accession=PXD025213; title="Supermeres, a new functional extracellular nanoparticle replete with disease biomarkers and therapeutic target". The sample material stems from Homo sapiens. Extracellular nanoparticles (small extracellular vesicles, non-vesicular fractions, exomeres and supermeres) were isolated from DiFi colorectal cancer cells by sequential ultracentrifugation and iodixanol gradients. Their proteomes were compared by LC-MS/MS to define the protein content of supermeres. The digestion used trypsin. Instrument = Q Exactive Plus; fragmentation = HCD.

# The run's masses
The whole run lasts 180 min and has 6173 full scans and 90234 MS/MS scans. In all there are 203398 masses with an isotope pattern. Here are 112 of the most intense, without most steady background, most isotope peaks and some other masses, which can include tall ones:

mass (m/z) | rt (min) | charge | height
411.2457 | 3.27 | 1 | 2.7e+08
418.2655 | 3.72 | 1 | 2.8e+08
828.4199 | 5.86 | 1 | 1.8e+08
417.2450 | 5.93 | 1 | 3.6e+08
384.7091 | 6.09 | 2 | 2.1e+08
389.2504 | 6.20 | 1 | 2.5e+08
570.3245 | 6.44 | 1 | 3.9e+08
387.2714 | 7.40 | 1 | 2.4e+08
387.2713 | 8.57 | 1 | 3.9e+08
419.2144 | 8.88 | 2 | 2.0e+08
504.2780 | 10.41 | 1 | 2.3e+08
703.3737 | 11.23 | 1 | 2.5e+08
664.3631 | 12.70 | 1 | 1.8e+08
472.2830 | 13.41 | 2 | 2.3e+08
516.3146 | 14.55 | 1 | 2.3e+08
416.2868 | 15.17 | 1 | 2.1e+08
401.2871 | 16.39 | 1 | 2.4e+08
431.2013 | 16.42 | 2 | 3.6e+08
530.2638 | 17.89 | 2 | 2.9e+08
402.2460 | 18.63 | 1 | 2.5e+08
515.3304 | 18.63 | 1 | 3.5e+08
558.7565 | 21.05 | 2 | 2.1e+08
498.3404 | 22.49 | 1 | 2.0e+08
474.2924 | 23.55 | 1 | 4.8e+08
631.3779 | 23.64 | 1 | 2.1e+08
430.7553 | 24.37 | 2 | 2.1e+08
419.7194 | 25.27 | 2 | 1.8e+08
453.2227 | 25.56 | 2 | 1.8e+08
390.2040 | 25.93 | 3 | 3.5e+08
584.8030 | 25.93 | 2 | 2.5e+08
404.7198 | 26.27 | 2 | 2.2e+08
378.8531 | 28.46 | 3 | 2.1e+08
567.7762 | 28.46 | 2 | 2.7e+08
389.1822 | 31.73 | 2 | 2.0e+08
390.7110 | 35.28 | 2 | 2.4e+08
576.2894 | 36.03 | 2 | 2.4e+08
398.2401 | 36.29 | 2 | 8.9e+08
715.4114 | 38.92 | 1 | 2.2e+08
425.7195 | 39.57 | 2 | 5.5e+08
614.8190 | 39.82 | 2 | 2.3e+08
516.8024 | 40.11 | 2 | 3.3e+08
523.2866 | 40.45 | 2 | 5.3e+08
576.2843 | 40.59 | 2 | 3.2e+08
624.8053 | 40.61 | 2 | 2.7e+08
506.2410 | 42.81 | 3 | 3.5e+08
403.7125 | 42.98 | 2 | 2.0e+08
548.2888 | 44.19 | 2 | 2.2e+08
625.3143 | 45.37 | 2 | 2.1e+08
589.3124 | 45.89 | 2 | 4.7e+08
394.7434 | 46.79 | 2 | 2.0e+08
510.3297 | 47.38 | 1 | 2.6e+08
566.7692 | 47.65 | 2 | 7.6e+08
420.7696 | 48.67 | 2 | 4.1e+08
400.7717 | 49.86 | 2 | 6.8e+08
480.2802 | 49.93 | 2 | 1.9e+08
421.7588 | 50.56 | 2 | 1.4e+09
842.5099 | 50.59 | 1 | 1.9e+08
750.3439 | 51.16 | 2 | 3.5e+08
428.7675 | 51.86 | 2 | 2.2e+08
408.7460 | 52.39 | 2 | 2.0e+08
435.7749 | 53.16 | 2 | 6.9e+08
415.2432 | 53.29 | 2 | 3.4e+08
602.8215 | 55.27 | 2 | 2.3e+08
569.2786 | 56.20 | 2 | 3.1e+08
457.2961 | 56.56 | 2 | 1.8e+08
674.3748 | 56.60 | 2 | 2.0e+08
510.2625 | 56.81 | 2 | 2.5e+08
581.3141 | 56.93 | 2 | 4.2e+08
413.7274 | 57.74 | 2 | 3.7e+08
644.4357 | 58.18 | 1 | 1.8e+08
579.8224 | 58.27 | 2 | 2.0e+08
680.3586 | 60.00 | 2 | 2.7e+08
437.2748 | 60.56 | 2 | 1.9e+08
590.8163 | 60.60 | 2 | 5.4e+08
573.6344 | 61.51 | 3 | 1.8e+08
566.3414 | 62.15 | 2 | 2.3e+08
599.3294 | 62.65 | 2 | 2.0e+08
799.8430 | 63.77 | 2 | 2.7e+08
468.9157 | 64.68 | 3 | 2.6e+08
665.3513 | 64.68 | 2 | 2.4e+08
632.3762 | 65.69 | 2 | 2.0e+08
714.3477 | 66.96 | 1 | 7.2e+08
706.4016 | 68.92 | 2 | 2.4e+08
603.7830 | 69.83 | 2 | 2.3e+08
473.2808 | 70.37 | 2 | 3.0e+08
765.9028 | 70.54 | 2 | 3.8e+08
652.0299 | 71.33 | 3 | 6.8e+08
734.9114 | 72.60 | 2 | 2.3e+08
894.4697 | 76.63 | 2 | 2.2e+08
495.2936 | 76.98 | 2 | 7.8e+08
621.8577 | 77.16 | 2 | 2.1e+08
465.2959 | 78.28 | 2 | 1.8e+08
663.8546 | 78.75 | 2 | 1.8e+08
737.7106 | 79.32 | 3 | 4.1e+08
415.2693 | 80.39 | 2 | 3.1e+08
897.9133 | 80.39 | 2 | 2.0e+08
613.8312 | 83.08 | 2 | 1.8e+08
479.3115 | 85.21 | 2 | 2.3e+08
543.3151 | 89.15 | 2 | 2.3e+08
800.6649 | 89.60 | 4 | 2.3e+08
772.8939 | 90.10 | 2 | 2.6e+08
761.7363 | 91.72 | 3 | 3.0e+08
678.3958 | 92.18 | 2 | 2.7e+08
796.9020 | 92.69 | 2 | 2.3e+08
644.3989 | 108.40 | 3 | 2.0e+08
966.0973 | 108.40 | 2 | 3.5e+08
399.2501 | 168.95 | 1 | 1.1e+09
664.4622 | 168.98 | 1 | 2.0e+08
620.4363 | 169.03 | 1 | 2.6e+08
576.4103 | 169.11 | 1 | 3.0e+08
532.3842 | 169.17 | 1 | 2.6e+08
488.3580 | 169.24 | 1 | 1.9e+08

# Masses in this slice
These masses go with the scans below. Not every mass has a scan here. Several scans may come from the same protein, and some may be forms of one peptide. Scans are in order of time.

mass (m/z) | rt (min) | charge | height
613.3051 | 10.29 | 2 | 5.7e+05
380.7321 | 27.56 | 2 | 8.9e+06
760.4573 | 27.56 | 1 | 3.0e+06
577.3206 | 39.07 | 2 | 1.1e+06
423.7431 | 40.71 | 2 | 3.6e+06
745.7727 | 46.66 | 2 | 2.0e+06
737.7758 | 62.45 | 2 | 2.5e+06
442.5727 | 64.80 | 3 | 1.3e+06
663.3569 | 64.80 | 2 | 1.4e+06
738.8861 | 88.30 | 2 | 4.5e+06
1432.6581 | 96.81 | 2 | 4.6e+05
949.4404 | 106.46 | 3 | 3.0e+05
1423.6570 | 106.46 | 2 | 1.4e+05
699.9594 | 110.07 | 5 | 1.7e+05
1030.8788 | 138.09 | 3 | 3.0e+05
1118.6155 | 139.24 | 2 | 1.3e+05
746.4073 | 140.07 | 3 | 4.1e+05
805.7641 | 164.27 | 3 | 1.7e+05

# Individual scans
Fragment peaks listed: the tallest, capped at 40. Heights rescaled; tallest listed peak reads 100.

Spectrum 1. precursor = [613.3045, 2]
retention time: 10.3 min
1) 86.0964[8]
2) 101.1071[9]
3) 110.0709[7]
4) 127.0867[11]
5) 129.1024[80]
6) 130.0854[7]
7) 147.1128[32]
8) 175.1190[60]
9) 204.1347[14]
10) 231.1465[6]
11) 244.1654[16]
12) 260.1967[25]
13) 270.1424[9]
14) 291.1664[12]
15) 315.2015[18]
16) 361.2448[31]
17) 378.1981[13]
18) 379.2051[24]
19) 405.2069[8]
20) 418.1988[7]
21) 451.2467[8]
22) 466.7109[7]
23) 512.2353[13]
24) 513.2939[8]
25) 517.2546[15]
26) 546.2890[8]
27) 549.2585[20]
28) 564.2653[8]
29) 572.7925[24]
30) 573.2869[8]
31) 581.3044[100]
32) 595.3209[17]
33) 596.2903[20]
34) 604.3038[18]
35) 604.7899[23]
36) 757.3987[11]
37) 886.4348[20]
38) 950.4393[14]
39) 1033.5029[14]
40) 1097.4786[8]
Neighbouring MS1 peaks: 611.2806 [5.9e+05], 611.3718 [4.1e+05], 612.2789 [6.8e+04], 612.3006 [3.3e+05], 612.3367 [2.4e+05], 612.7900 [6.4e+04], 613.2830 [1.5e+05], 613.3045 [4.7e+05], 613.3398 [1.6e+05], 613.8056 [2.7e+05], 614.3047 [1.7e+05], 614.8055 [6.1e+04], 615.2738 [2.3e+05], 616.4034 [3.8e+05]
Candidate sequences:
1. KFEQM[+15.9949]KQDR | 99%
Protein: Polyadenylate-binding protein 1 (PABPC1, P11940)
Matched peaks: a1 = 101.1071 | y1 = 175.1190 | b3 = 405.2069 | y3 = 418.1988 | y7-H2O^2 = 466.7109 | y8-CH4SO^2 = 517.2546 | y4 = 546.2890 | y8^2 = 549.2585 | precursor-CH4SO^2 = 581.3044 | precursor-H2O^2 = 604.3038 | precursor-NH3^2 = 604.7899 | y7-CH4SO = 886.4348 | y7 = 950.4393 | y8-CH4SO = 1033.5029 | y8 = 1097.4786

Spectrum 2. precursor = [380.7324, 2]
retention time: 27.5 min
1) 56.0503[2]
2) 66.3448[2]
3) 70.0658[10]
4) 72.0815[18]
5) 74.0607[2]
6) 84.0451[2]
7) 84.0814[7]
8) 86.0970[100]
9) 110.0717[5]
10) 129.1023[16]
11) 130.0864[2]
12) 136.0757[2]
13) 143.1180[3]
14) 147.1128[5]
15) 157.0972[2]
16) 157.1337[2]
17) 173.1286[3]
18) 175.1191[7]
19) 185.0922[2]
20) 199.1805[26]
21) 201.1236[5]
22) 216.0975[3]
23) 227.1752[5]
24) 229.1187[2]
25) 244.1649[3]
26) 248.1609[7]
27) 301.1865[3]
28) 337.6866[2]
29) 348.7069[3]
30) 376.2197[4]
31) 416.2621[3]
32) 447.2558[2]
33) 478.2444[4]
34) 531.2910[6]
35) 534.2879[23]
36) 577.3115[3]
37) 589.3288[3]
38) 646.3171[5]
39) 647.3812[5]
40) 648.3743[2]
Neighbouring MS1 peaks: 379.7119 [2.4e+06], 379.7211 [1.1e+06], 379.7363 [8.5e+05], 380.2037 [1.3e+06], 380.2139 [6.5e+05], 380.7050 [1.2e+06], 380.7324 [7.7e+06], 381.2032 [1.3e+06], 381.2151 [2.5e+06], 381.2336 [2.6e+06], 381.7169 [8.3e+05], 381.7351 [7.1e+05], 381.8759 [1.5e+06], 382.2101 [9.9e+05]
Candidate sequences:
1. LLSAGATK | 99%
Protein: Ribose-phosphate pyrophosphokinase 2 (PRPS2, P11908)
Matched peaks: imm T = 74.0607 | imm K-NH3 = 84.0814 | imm L/I = 86.0970 | y1-H2O = 129.1023 | y1-NH3 = 130.0864 | y1 = 147.1128 | internal LS-CO = 173.1286 | a2 = 199.1805 | internal LS = 201.1236 | internal SAG = 216.0975 | b2 = 227.1752 | y2 = 248.1609 | y3-H2O = 301.1865 | y4 = 376.2197 | y5 = 447.2558 | y6 = 534.2879

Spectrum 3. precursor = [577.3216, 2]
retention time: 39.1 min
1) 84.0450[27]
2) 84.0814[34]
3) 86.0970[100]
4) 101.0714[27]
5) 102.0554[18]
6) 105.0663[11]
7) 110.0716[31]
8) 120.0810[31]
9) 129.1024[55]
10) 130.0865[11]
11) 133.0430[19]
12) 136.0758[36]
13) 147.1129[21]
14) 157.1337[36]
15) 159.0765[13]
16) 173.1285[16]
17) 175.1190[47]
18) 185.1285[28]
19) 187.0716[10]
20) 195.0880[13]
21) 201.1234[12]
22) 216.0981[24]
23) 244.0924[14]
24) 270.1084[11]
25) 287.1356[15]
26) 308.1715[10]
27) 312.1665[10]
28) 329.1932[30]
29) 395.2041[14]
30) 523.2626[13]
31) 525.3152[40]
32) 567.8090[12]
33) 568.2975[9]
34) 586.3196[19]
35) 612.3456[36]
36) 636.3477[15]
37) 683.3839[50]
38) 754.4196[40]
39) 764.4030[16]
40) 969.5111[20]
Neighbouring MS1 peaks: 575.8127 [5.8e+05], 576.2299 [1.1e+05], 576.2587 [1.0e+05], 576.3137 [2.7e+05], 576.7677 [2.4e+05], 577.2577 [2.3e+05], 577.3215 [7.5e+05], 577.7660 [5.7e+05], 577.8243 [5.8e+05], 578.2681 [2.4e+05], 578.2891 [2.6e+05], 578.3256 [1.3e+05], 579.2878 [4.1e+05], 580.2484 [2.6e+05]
Candidate sequences:
1. ALSQAASPVPGR | 99%
Protein: Isoform 2 of Diamine oxidase [copper-containing] (AOC1, P19801-2)
Matched peaks: imm Q-NH3 = 84.0450 | imm L/I = 86.0970 | imm Q = 101.0714 | a2 = 157.1337 | internal AS = 159.0765 | internal LS-CO = 173.1285 | y1 = 175.1190 | b2 = 185.1285 | internal LS = 201.1234 | internal SQ = 216.0981 | internal SQA = 287.1356 | y3-NH3 = 312.1665 | y3 = 329.1932 | y5 = 525.3152 | y6 = 612.3456 | y7 = 683.3839 | y8 = 754.4196 | y10 = 969.5111

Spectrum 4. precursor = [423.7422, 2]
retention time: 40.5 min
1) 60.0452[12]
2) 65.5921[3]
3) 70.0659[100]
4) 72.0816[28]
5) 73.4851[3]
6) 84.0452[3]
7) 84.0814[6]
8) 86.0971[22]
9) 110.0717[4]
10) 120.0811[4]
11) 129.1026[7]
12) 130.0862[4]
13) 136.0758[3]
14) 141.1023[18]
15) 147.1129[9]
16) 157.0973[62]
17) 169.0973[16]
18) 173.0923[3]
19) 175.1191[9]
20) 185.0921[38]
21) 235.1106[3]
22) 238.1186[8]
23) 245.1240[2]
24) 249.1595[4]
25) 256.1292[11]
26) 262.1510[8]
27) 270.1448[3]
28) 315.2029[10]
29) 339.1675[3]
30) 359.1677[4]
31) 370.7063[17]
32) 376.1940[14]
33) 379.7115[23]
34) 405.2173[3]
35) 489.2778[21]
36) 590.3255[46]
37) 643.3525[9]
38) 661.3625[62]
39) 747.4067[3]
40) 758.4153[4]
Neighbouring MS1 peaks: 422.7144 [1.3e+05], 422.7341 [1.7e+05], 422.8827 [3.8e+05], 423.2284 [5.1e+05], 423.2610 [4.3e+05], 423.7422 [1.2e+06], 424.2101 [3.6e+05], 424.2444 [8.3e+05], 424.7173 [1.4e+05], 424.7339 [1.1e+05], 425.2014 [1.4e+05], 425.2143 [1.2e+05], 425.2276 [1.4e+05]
Candidate sequences:
1. TIKQNSR | 15%
2. KGESGIGAK | 10%
Another sequence also explains some of the peaks.
Matched peaks under the best match: imm S = 60.0452 | imm Q-NH3 = 84.0452 | imm K-NH3 = 84.0814 | imm L/I = 86.0971 | y1 = 175.1191 | y2-NH3 = 245.1240 | y2 = 262.1510 | y3-NH3 = 359.1677 | y3 = 376.1940

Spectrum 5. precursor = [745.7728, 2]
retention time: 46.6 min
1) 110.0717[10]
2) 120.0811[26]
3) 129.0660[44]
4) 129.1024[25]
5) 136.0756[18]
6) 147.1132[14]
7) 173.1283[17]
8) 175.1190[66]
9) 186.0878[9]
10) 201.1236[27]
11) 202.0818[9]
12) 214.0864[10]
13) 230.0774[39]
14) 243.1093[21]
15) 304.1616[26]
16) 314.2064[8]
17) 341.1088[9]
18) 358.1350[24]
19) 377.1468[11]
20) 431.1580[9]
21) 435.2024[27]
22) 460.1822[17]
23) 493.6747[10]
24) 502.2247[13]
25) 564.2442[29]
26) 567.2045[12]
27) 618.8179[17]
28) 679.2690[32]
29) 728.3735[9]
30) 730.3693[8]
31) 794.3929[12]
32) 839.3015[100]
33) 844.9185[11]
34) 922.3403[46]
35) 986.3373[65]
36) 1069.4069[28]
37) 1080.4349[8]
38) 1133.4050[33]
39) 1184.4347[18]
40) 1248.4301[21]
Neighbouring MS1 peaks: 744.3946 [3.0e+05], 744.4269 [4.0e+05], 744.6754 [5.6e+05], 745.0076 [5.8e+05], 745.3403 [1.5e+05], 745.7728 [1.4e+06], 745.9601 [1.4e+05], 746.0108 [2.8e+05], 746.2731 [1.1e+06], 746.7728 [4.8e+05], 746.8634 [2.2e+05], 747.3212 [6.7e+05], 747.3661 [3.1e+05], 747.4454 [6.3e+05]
Candidate sequences:
1. GANDFM[+15.9949]C[+57.0215]DEMER | 99%
Protein: T-complex protein 1 subunit alpha (TCP1, P17987)
Matched peaks: imm F = 120.0811 | b2 = 129.0660 | y1 = 175.1190 | internal AN = 186.0878 | internal ND-CO = 202.0818 | internal ND = 230.0774 | b3 = 243.1093 | y2 = 304.1616 | b4-NH3 = 341.1088 | b4 = 358.1350 | internal NDF = 377.1468 | y3 = 435.2024 | y7^2 = 493.6747 | y4 = 564.2442 | y8^2 = 567.2045 | y5 = 679.2690 | y6 = 839.3015 | y7-CH4SO = 922.3403 | y7 = 986.3373 | y8-CH4SO = 1069.4069 | y8 = 1133.4050 | y9-CH4SO = 1184.4347 | y9 = 1248.4301

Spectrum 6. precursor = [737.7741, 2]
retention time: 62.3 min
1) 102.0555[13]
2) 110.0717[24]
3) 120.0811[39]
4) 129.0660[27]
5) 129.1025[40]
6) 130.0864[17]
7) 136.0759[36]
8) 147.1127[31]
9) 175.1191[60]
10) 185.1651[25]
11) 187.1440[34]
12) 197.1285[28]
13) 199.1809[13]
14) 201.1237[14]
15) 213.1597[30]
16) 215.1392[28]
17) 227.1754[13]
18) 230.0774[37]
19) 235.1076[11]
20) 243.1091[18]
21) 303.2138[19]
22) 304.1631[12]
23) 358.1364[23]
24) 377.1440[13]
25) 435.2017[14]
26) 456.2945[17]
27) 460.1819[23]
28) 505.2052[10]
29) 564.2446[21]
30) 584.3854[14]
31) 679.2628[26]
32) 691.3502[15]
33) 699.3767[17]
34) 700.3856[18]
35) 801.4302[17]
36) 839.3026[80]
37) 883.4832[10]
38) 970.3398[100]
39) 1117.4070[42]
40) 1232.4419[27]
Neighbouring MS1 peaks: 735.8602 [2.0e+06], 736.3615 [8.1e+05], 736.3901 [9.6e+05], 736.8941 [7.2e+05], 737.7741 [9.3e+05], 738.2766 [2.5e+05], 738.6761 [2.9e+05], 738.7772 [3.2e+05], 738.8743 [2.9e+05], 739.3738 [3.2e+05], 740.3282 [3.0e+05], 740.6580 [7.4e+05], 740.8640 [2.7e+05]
Relative to scan 5, the neutral mass is about 16.00 Da lighter. Shared peaks include that scan's b2, b3, b4, y1, y2, y3, y4 and y6. Shifted by that mass: that scan's y7 to 970.3398, y8 to 1117.4070, y9 to 1232.4419.
Candidate sequences:
1. GANDFMC[+57.0215]DEMER | 99%
Protein: T-complex protein 1 subunit alpha (TCP1, P17987)
Matched peaks: imm E = 102.0555 | imm F = 120.0811 | b2 = 129.0660 | y1 = 175.1191 | internal ND = 230.0774 | b3 = 243.1091 | y2 = 304.1631 | b4 = 358.1364 | internal NDF = 377.1440 | y3 = 435.2017 | b5 = 505.2052 | y4 = 564.2446 | y6 = 839.3026 | y7 = 970.3398 | y8 = 1117.4070 | y9 = 1232.4419

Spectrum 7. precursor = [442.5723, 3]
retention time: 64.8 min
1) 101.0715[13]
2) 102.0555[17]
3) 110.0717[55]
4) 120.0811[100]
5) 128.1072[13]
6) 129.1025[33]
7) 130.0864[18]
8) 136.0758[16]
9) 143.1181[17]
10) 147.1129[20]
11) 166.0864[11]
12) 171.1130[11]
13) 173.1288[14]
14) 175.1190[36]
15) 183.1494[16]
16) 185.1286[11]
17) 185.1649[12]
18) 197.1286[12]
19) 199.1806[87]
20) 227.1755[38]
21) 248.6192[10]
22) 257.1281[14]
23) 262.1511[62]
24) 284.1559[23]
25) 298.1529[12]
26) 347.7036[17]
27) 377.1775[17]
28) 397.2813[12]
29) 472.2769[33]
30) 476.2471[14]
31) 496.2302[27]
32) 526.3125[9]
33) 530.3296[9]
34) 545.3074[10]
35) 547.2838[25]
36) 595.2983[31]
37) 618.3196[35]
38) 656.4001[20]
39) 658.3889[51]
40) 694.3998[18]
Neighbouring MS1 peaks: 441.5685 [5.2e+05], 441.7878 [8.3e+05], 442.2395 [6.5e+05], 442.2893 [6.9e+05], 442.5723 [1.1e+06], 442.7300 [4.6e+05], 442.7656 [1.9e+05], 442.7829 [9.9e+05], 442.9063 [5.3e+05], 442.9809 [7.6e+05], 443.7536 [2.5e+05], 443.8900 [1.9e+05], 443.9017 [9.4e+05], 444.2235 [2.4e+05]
Candidate sequences:
1. [+26.0157]-FQHGVIAAVDSR | 85%
Protein: Proteasome subunit beta type-8 (PSMB8, P28062)
Matched peaks: imm Q = 101.0715 | imm H = 110.0717 | imm F = 120.0811 | internal AV-CO = 143.1181 | internal AV = 171.1130 | y1 = 175.1190 | internal IA = 185.1286 | b4^2 = 248.6192 | y2 = 262.1511 | b5^2 = 298.1529 | y3 = 377.1775 | y4 = 476.2471 | b4 = 496.2302 | y5 = 547.2838 | b5 = 595.2983 | y6 = 618.3196

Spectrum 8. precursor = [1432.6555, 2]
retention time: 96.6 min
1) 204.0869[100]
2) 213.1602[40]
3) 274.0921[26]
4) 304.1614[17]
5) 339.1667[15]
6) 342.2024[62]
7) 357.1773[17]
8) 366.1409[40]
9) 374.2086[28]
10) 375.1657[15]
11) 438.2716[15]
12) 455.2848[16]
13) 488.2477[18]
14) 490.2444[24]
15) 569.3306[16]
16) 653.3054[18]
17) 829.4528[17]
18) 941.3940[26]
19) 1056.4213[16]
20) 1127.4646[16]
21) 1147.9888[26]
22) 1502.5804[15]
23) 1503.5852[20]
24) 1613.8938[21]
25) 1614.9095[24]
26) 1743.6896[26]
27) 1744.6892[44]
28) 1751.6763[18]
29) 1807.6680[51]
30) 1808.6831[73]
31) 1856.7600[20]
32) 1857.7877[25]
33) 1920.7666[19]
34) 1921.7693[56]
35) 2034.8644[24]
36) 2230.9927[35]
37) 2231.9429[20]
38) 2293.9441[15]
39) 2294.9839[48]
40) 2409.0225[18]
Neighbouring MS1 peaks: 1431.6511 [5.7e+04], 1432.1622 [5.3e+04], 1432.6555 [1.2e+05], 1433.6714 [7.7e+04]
Candidate sequences:
1. VIEINPYLLGTM[+15.9949]SGC[+57.0215]AADC[+57.0215]QYWER at M+2 | 99%
Protein: Proteasome subunit beta type-8 (PSMB8, P28062)
Matched peaks: b2 = 213.1602 | y2 = 304.1614 | internal EIN-H2O = 339.1667 | b3 = 342.2024 | internal EIN = 357.1773 | internal PYL = 374.2086 | internal NPY = 375.1657 | b4 = 455.2848 | internal INPY = 488.2477 | y3 = 490.2444 | b5 = 569.3306 | y4 = 653.3054 | b7 = 829.4528 | y6 = 941.3940 | y7 = 1056.4213 | y8 = 1127.4646 | y12 = 1502.5804 | y12 M+1 = 1503.5852 | y15-CH4SO = 1743.6896 | y15-CH4SO M+1 = 1744.6892 | y16-CH4SO = 1856.7600 | y16 = 1920.7666 | y16 M+1 = 1921.7693

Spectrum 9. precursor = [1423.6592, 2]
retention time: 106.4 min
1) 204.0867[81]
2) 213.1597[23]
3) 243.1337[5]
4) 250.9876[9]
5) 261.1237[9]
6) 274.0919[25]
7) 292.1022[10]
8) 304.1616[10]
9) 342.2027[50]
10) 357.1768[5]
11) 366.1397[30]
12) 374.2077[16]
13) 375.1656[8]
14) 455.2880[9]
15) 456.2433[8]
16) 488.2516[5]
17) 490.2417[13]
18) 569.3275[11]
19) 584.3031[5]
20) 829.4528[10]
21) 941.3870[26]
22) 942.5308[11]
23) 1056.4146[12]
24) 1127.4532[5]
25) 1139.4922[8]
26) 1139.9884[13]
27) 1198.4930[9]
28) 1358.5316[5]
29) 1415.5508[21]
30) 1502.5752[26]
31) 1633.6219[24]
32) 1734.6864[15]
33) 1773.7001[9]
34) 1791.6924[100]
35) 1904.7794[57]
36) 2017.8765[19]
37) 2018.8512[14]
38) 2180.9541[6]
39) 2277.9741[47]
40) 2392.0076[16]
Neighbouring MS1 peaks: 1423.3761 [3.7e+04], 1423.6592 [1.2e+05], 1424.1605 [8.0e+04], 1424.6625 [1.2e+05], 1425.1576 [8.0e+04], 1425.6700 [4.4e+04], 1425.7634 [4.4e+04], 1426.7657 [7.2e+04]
Candidate sequences:
1. VIEINPYLLGTMSGC[+57.0215]AADC[+57.0215]QYWER | 99%
Protein: Proteasome subunit beta type-8 (PSMB8, P28062)
Matched peaks: b2 = 213.1597 | internal IE = 243.1337 | internal PY = 261.1237 | y2 = 304.1616 | b3 = 342.2027 | internal EIN = 357.1768 | internal PYL = 374.2077 | internal NPY = 375.1656 | b4 = 455.2880 | internal INPY = 488.2516 | y3 = 490.2417 | b5 = 569.3275 | b7 = 829.4528 | y6 = 941.3870 | b8 = 942.5308 | y7 = 1056.4146 | y8 = 1127.4532 | y19^2 = 1139.4922 | y19^2 M+1 = 1139.9884 | y9 = 1198.4930 | y10 = 1358.5316 | y11 = 1415.5508 | y12 = 1502.5752 | y13 = 1633.6219 | y14 = 1734.6864 | y15-H2O = 1773.7001 | y15 = 1791.6924 | y16 = 1904.7794 | y17 = 2017.8765 | y18 = 2180.9541 | y19 = 2277.9741 | y20 = 2392.0076

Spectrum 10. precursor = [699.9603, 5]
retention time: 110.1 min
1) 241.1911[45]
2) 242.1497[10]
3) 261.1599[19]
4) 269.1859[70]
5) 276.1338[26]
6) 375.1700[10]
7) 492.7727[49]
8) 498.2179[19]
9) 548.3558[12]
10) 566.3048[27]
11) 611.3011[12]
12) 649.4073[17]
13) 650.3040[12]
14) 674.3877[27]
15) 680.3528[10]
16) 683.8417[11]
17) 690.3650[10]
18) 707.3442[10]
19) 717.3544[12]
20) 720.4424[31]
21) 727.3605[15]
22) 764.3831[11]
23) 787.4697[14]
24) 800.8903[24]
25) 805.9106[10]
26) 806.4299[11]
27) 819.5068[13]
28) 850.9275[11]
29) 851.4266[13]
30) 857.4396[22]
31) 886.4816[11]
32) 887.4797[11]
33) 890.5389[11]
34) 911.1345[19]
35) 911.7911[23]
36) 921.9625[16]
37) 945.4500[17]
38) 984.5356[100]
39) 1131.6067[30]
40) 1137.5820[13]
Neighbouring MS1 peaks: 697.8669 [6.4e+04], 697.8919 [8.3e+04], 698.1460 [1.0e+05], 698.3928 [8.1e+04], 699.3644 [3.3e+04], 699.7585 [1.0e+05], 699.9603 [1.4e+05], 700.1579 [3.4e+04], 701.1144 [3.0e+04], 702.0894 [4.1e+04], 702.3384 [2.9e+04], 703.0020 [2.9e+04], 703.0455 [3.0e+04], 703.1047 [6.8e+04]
Candidate sequences:
1. FQM[+15.9949]QVLPQC[+57.0215]GHAVHEDAPDKVAEAVATFLIR at M+2 | 85%
Protein: Protein phosphatase methylesterase 1 (PPME1, Q9Y570)
Matched peaks: b2 = 276.1338 | y4 = 548.3558 | y5 = 649.4073 | b5 = 650.3040 | y6 = 720.4424 | y7 = 819.5068 | y8 = 890.5389 | y25^3 = 911.1345

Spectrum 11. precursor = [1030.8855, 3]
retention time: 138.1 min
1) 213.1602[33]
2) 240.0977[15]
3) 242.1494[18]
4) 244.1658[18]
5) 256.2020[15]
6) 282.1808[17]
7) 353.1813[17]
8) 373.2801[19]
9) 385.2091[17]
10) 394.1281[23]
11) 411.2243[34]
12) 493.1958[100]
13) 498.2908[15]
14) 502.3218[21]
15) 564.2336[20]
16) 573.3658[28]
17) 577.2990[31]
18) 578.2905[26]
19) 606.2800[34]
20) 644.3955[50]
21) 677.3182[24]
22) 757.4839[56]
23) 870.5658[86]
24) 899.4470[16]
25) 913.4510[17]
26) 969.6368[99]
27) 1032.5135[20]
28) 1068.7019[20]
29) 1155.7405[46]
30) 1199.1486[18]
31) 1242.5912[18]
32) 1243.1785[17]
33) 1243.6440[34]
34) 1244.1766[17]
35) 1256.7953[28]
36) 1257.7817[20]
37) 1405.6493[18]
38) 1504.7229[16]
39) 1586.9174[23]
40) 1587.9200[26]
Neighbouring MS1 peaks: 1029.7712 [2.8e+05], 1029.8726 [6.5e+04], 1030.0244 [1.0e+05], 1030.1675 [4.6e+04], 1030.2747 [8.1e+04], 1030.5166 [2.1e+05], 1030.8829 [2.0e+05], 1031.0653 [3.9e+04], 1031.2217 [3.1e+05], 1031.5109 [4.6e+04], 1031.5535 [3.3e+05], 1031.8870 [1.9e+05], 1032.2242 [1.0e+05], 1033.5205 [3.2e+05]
Candidate sequences:
1. VLC[+47.9847]ELADLQDKEVGDGTTSVVIIAAELLK | 85%
Protein: T-complex protein 1 subunit alpha (TCP1, P17987)
Matched peaks: b2 = 213.1602 | internal LQ = 242.1494 | y3 = 373.2801 | internal IAAE = 385.2091 | internal LC[+47.9847]E = 394.1281 | b4 = 493.1958 | y4 = 502.3218 | y5 = 573.3658 | a5 = 578.2905 | b5 = 606.2800 | y6 = 644.3955 | b6 = 677.3182 | y7 = 757.4839 | y8 = 870.5658 | y9 = 969.6368 | y10 = 1068.7019 | y11 = 1155.7405 | y23-NH3^2 = 1199.1486 | y24^2 = 1243.1785 | y12 = 1256.7953 | b12 = 1405.6493 | b13 = 1504.7229 | y16 = 1586.9174 | y16 M+1 = 1587.9200

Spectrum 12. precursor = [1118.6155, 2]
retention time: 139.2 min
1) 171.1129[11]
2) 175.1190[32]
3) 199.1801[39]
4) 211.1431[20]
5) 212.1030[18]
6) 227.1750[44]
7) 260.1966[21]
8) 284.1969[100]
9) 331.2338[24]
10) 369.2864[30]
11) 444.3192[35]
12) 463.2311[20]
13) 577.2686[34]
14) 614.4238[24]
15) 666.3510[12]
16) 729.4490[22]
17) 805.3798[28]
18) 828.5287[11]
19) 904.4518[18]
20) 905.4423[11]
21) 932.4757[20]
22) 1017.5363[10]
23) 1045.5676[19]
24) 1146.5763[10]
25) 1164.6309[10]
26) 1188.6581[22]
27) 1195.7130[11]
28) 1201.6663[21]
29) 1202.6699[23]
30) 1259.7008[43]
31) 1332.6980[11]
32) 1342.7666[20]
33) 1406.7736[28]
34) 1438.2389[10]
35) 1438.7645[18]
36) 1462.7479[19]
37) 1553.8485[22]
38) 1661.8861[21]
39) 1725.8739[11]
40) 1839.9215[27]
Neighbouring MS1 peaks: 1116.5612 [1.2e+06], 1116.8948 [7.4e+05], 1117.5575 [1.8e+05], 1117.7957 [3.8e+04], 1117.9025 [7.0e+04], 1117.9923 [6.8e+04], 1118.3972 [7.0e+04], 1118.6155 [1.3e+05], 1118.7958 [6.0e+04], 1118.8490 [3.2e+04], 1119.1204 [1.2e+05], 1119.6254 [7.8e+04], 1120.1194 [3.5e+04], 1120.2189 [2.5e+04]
Candidate sequences:
1. IIGINGDFFANM[+15.9949]VVDAVLAIK | 99%
Protein: T-complex protein 1 subunit alpha (TCP1, P17987)
Matched peaks: internal IG = 171.1129 | a2 = 199.1801 | b2 = 227.1750 | y2 = 260.1966 | b3 = 284.1969 | y3 = 331.2338 | y4 = 444.3192 | y6 = 614.4238 | b7-NH3 = 666.3510 | y7 = 729.4490 | y8 = 828.5287 | y11 = 1188.6581 | y12 = 1259.7008 | y13-CH4SO = 1342.7666 | y13 = 1406.7736 | y14 = 1553.8485 | y16-CH4SO = 1661.8861 | y16 = 1725.8739 | y17 = 1839.9215

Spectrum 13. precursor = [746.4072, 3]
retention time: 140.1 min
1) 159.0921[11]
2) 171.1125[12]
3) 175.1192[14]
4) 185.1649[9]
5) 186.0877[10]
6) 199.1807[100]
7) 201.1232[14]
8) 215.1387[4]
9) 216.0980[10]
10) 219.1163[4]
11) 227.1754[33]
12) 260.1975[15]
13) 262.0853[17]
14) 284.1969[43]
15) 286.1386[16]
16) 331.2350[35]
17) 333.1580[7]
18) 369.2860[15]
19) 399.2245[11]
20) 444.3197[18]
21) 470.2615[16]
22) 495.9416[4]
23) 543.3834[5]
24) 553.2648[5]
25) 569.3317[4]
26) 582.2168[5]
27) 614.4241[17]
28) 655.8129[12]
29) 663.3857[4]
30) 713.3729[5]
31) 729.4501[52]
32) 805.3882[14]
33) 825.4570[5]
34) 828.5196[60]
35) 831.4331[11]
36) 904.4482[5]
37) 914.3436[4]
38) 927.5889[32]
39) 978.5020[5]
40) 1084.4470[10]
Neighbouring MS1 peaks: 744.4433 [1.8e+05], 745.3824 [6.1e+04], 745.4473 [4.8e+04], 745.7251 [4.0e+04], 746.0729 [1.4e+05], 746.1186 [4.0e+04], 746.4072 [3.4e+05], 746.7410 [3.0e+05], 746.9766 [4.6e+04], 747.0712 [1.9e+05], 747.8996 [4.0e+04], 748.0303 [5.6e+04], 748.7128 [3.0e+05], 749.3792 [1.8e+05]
Against scan 12, this peptide measures about 0.98 Da heavier. Shared peaks include scan 12's b2, b3, y2, y3, y4, y6, y7 and y8.
Candidate sequences:
1. IIGIN[+0.9840]GDFFANM[+15.9949]VVDAVLAIK | 95%
Protein: T-complex protein 1 subunit alpha (TCP1, P17987)
Matched peaks: internal IG = 171.1125 | internal AN = 186.0877 | a2 = 199.1807 | b2 = 227.1754 | y2 = 260.1975 | internal NM[+15.9949] = 262.0853 | b3 = 284.1969 | internal GIN[+0.9840] = 286.1386 | y3 = 331.2350 | internal FAN = 333.1580 | internal IGIN[+0.9840] = 399.2245 | y4 = 444.3197 | y5 = 543.3834 | b6 = 569.3317 | y6 = 614.4241 | y7 = 729.4501 | y8 = 828.5196 | b8 = 831.4331 | y9 = 927.5889 | b9 = 978.5020

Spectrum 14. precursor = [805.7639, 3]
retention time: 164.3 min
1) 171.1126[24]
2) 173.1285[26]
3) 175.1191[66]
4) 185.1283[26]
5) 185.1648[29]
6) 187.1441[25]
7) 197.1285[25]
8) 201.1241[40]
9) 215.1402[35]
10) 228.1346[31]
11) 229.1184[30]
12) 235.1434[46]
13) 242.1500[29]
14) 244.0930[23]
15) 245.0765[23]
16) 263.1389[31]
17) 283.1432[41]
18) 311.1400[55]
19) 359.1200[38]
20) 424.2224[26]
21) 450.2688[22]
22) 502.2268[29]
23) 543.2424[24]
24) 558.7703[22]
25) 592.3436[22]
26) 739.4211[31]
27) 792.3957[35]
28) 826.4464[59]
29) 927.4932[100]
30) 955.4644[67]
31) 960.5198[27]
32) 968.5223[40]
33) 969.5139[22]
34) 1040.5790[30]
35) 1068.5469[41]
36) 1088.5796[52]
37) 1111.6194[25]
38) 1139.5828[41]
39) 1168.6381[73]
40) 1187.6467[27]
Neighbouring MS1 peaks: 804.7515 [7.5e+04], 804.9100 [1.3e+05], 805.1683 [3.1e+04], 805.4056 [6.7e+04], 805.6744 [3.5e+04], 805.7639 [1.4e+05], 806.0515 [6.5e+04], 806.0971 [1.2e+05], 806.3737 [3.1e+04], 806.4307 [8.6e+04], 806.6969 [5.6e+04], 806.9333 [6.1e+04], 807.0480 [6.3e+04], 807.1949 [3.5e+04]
Candidate sequences:
1. VYNGAADAASTLLGAITSFAAGFVK | 90%
Protein: Reduced folate transporter (SLC19A1, P41440)
Matched peaks: y3^2 = 197.1285 | a2 = 235.1434 | internal LGA = 242.1500 | b2 = 263.1389 | y4 = 450.2688 | y6 = 592.3436 | y7 = 739.4211 | y8 = 826.4464 | y9 = 927.4932 | y10 = 1040.5790 | y23-NH3^2 = 1068.5469 | y11 = 1111.6194 | y12 = 1168.6381

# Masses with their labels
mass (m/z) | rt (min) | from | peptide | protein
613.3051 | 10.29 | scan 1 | KFEQM[+15.9949]KQDR | PABPC1
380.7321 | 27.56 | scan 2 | LLSAGATK | PRPS2
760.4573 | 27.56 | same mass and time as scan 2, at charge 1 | LLSAGATK | PRPS2
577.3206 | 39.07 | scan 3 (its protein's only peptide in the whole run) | ALSQAASPVPGR | AOC1 (rests on one peptide)
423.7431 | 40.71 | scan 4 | TIKQNSR (only a guess) | -
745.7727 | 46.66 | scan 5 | GANDFM[+15.9949]C[+57.0215]DEMER | TCP1
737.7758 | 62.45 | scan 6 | GANDFMC[+57.0215]DEMER | TCP1
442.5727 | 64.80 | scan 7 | [+26.0157]-FQHGVIAAVDSR | PSMB8
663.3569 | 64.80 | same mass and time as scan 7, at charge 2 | [+26.0157]-FQHGVIAAVDSR | PSMB8
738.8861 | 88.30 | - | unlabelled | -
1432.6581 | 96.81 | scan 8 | VIEINPYLLGTM[+15.9949]SGC[+57.0215]AADC[+57.0215]QYWER at M+2 | PSMB8
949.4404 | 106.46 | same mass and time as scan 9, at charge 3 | VIEINPYLLGTMSGC[+57.0215]AADC[+57.0215]QYWER | PSMB8
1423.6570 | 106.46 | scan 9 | VIEINPYLLGTMSGC[+57.0215]AADC[+57.0215]QYWER | PSMB8
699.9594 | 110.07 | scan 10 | FQM[+15.9949]QVLPQC[+57.0215]GHAVHEDAPDKVAEAVATFLIR at M+2 | PPME1
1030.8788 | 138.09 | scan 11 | VLC[+47.9847]ELADLQDKEVGDGTTSVVIIAAELLK | TCP1
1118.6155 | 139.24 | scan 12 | IIGINGDFFANM[+15.9949]VVDAVLAIK | TCP1
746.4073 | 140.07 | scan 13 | IIGIN[+0.9840]GDFFANM[+15.9949]VVDAVLAIK | TCP1
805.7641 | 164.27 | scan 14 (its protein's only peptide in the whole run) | VYNGAADAASTLLGAITSFAAGFVK | SLC19A1 (rests on one peptide)

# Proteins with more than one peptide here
- Scans 5, 6, 11, 12 and 13: 3 peptides of T-complex protein 1 subunit alpha (TCP1, P17987). These scans cover residues 74-102, 160-180 and 379-390 of its 556 residues.
- Scans 7, 8 and 9: 2 peptides of Proteasome subunit beta type-8 (PSMB8, P28062). These scans cover residues 80-91 and 106-129 of its 276 residues.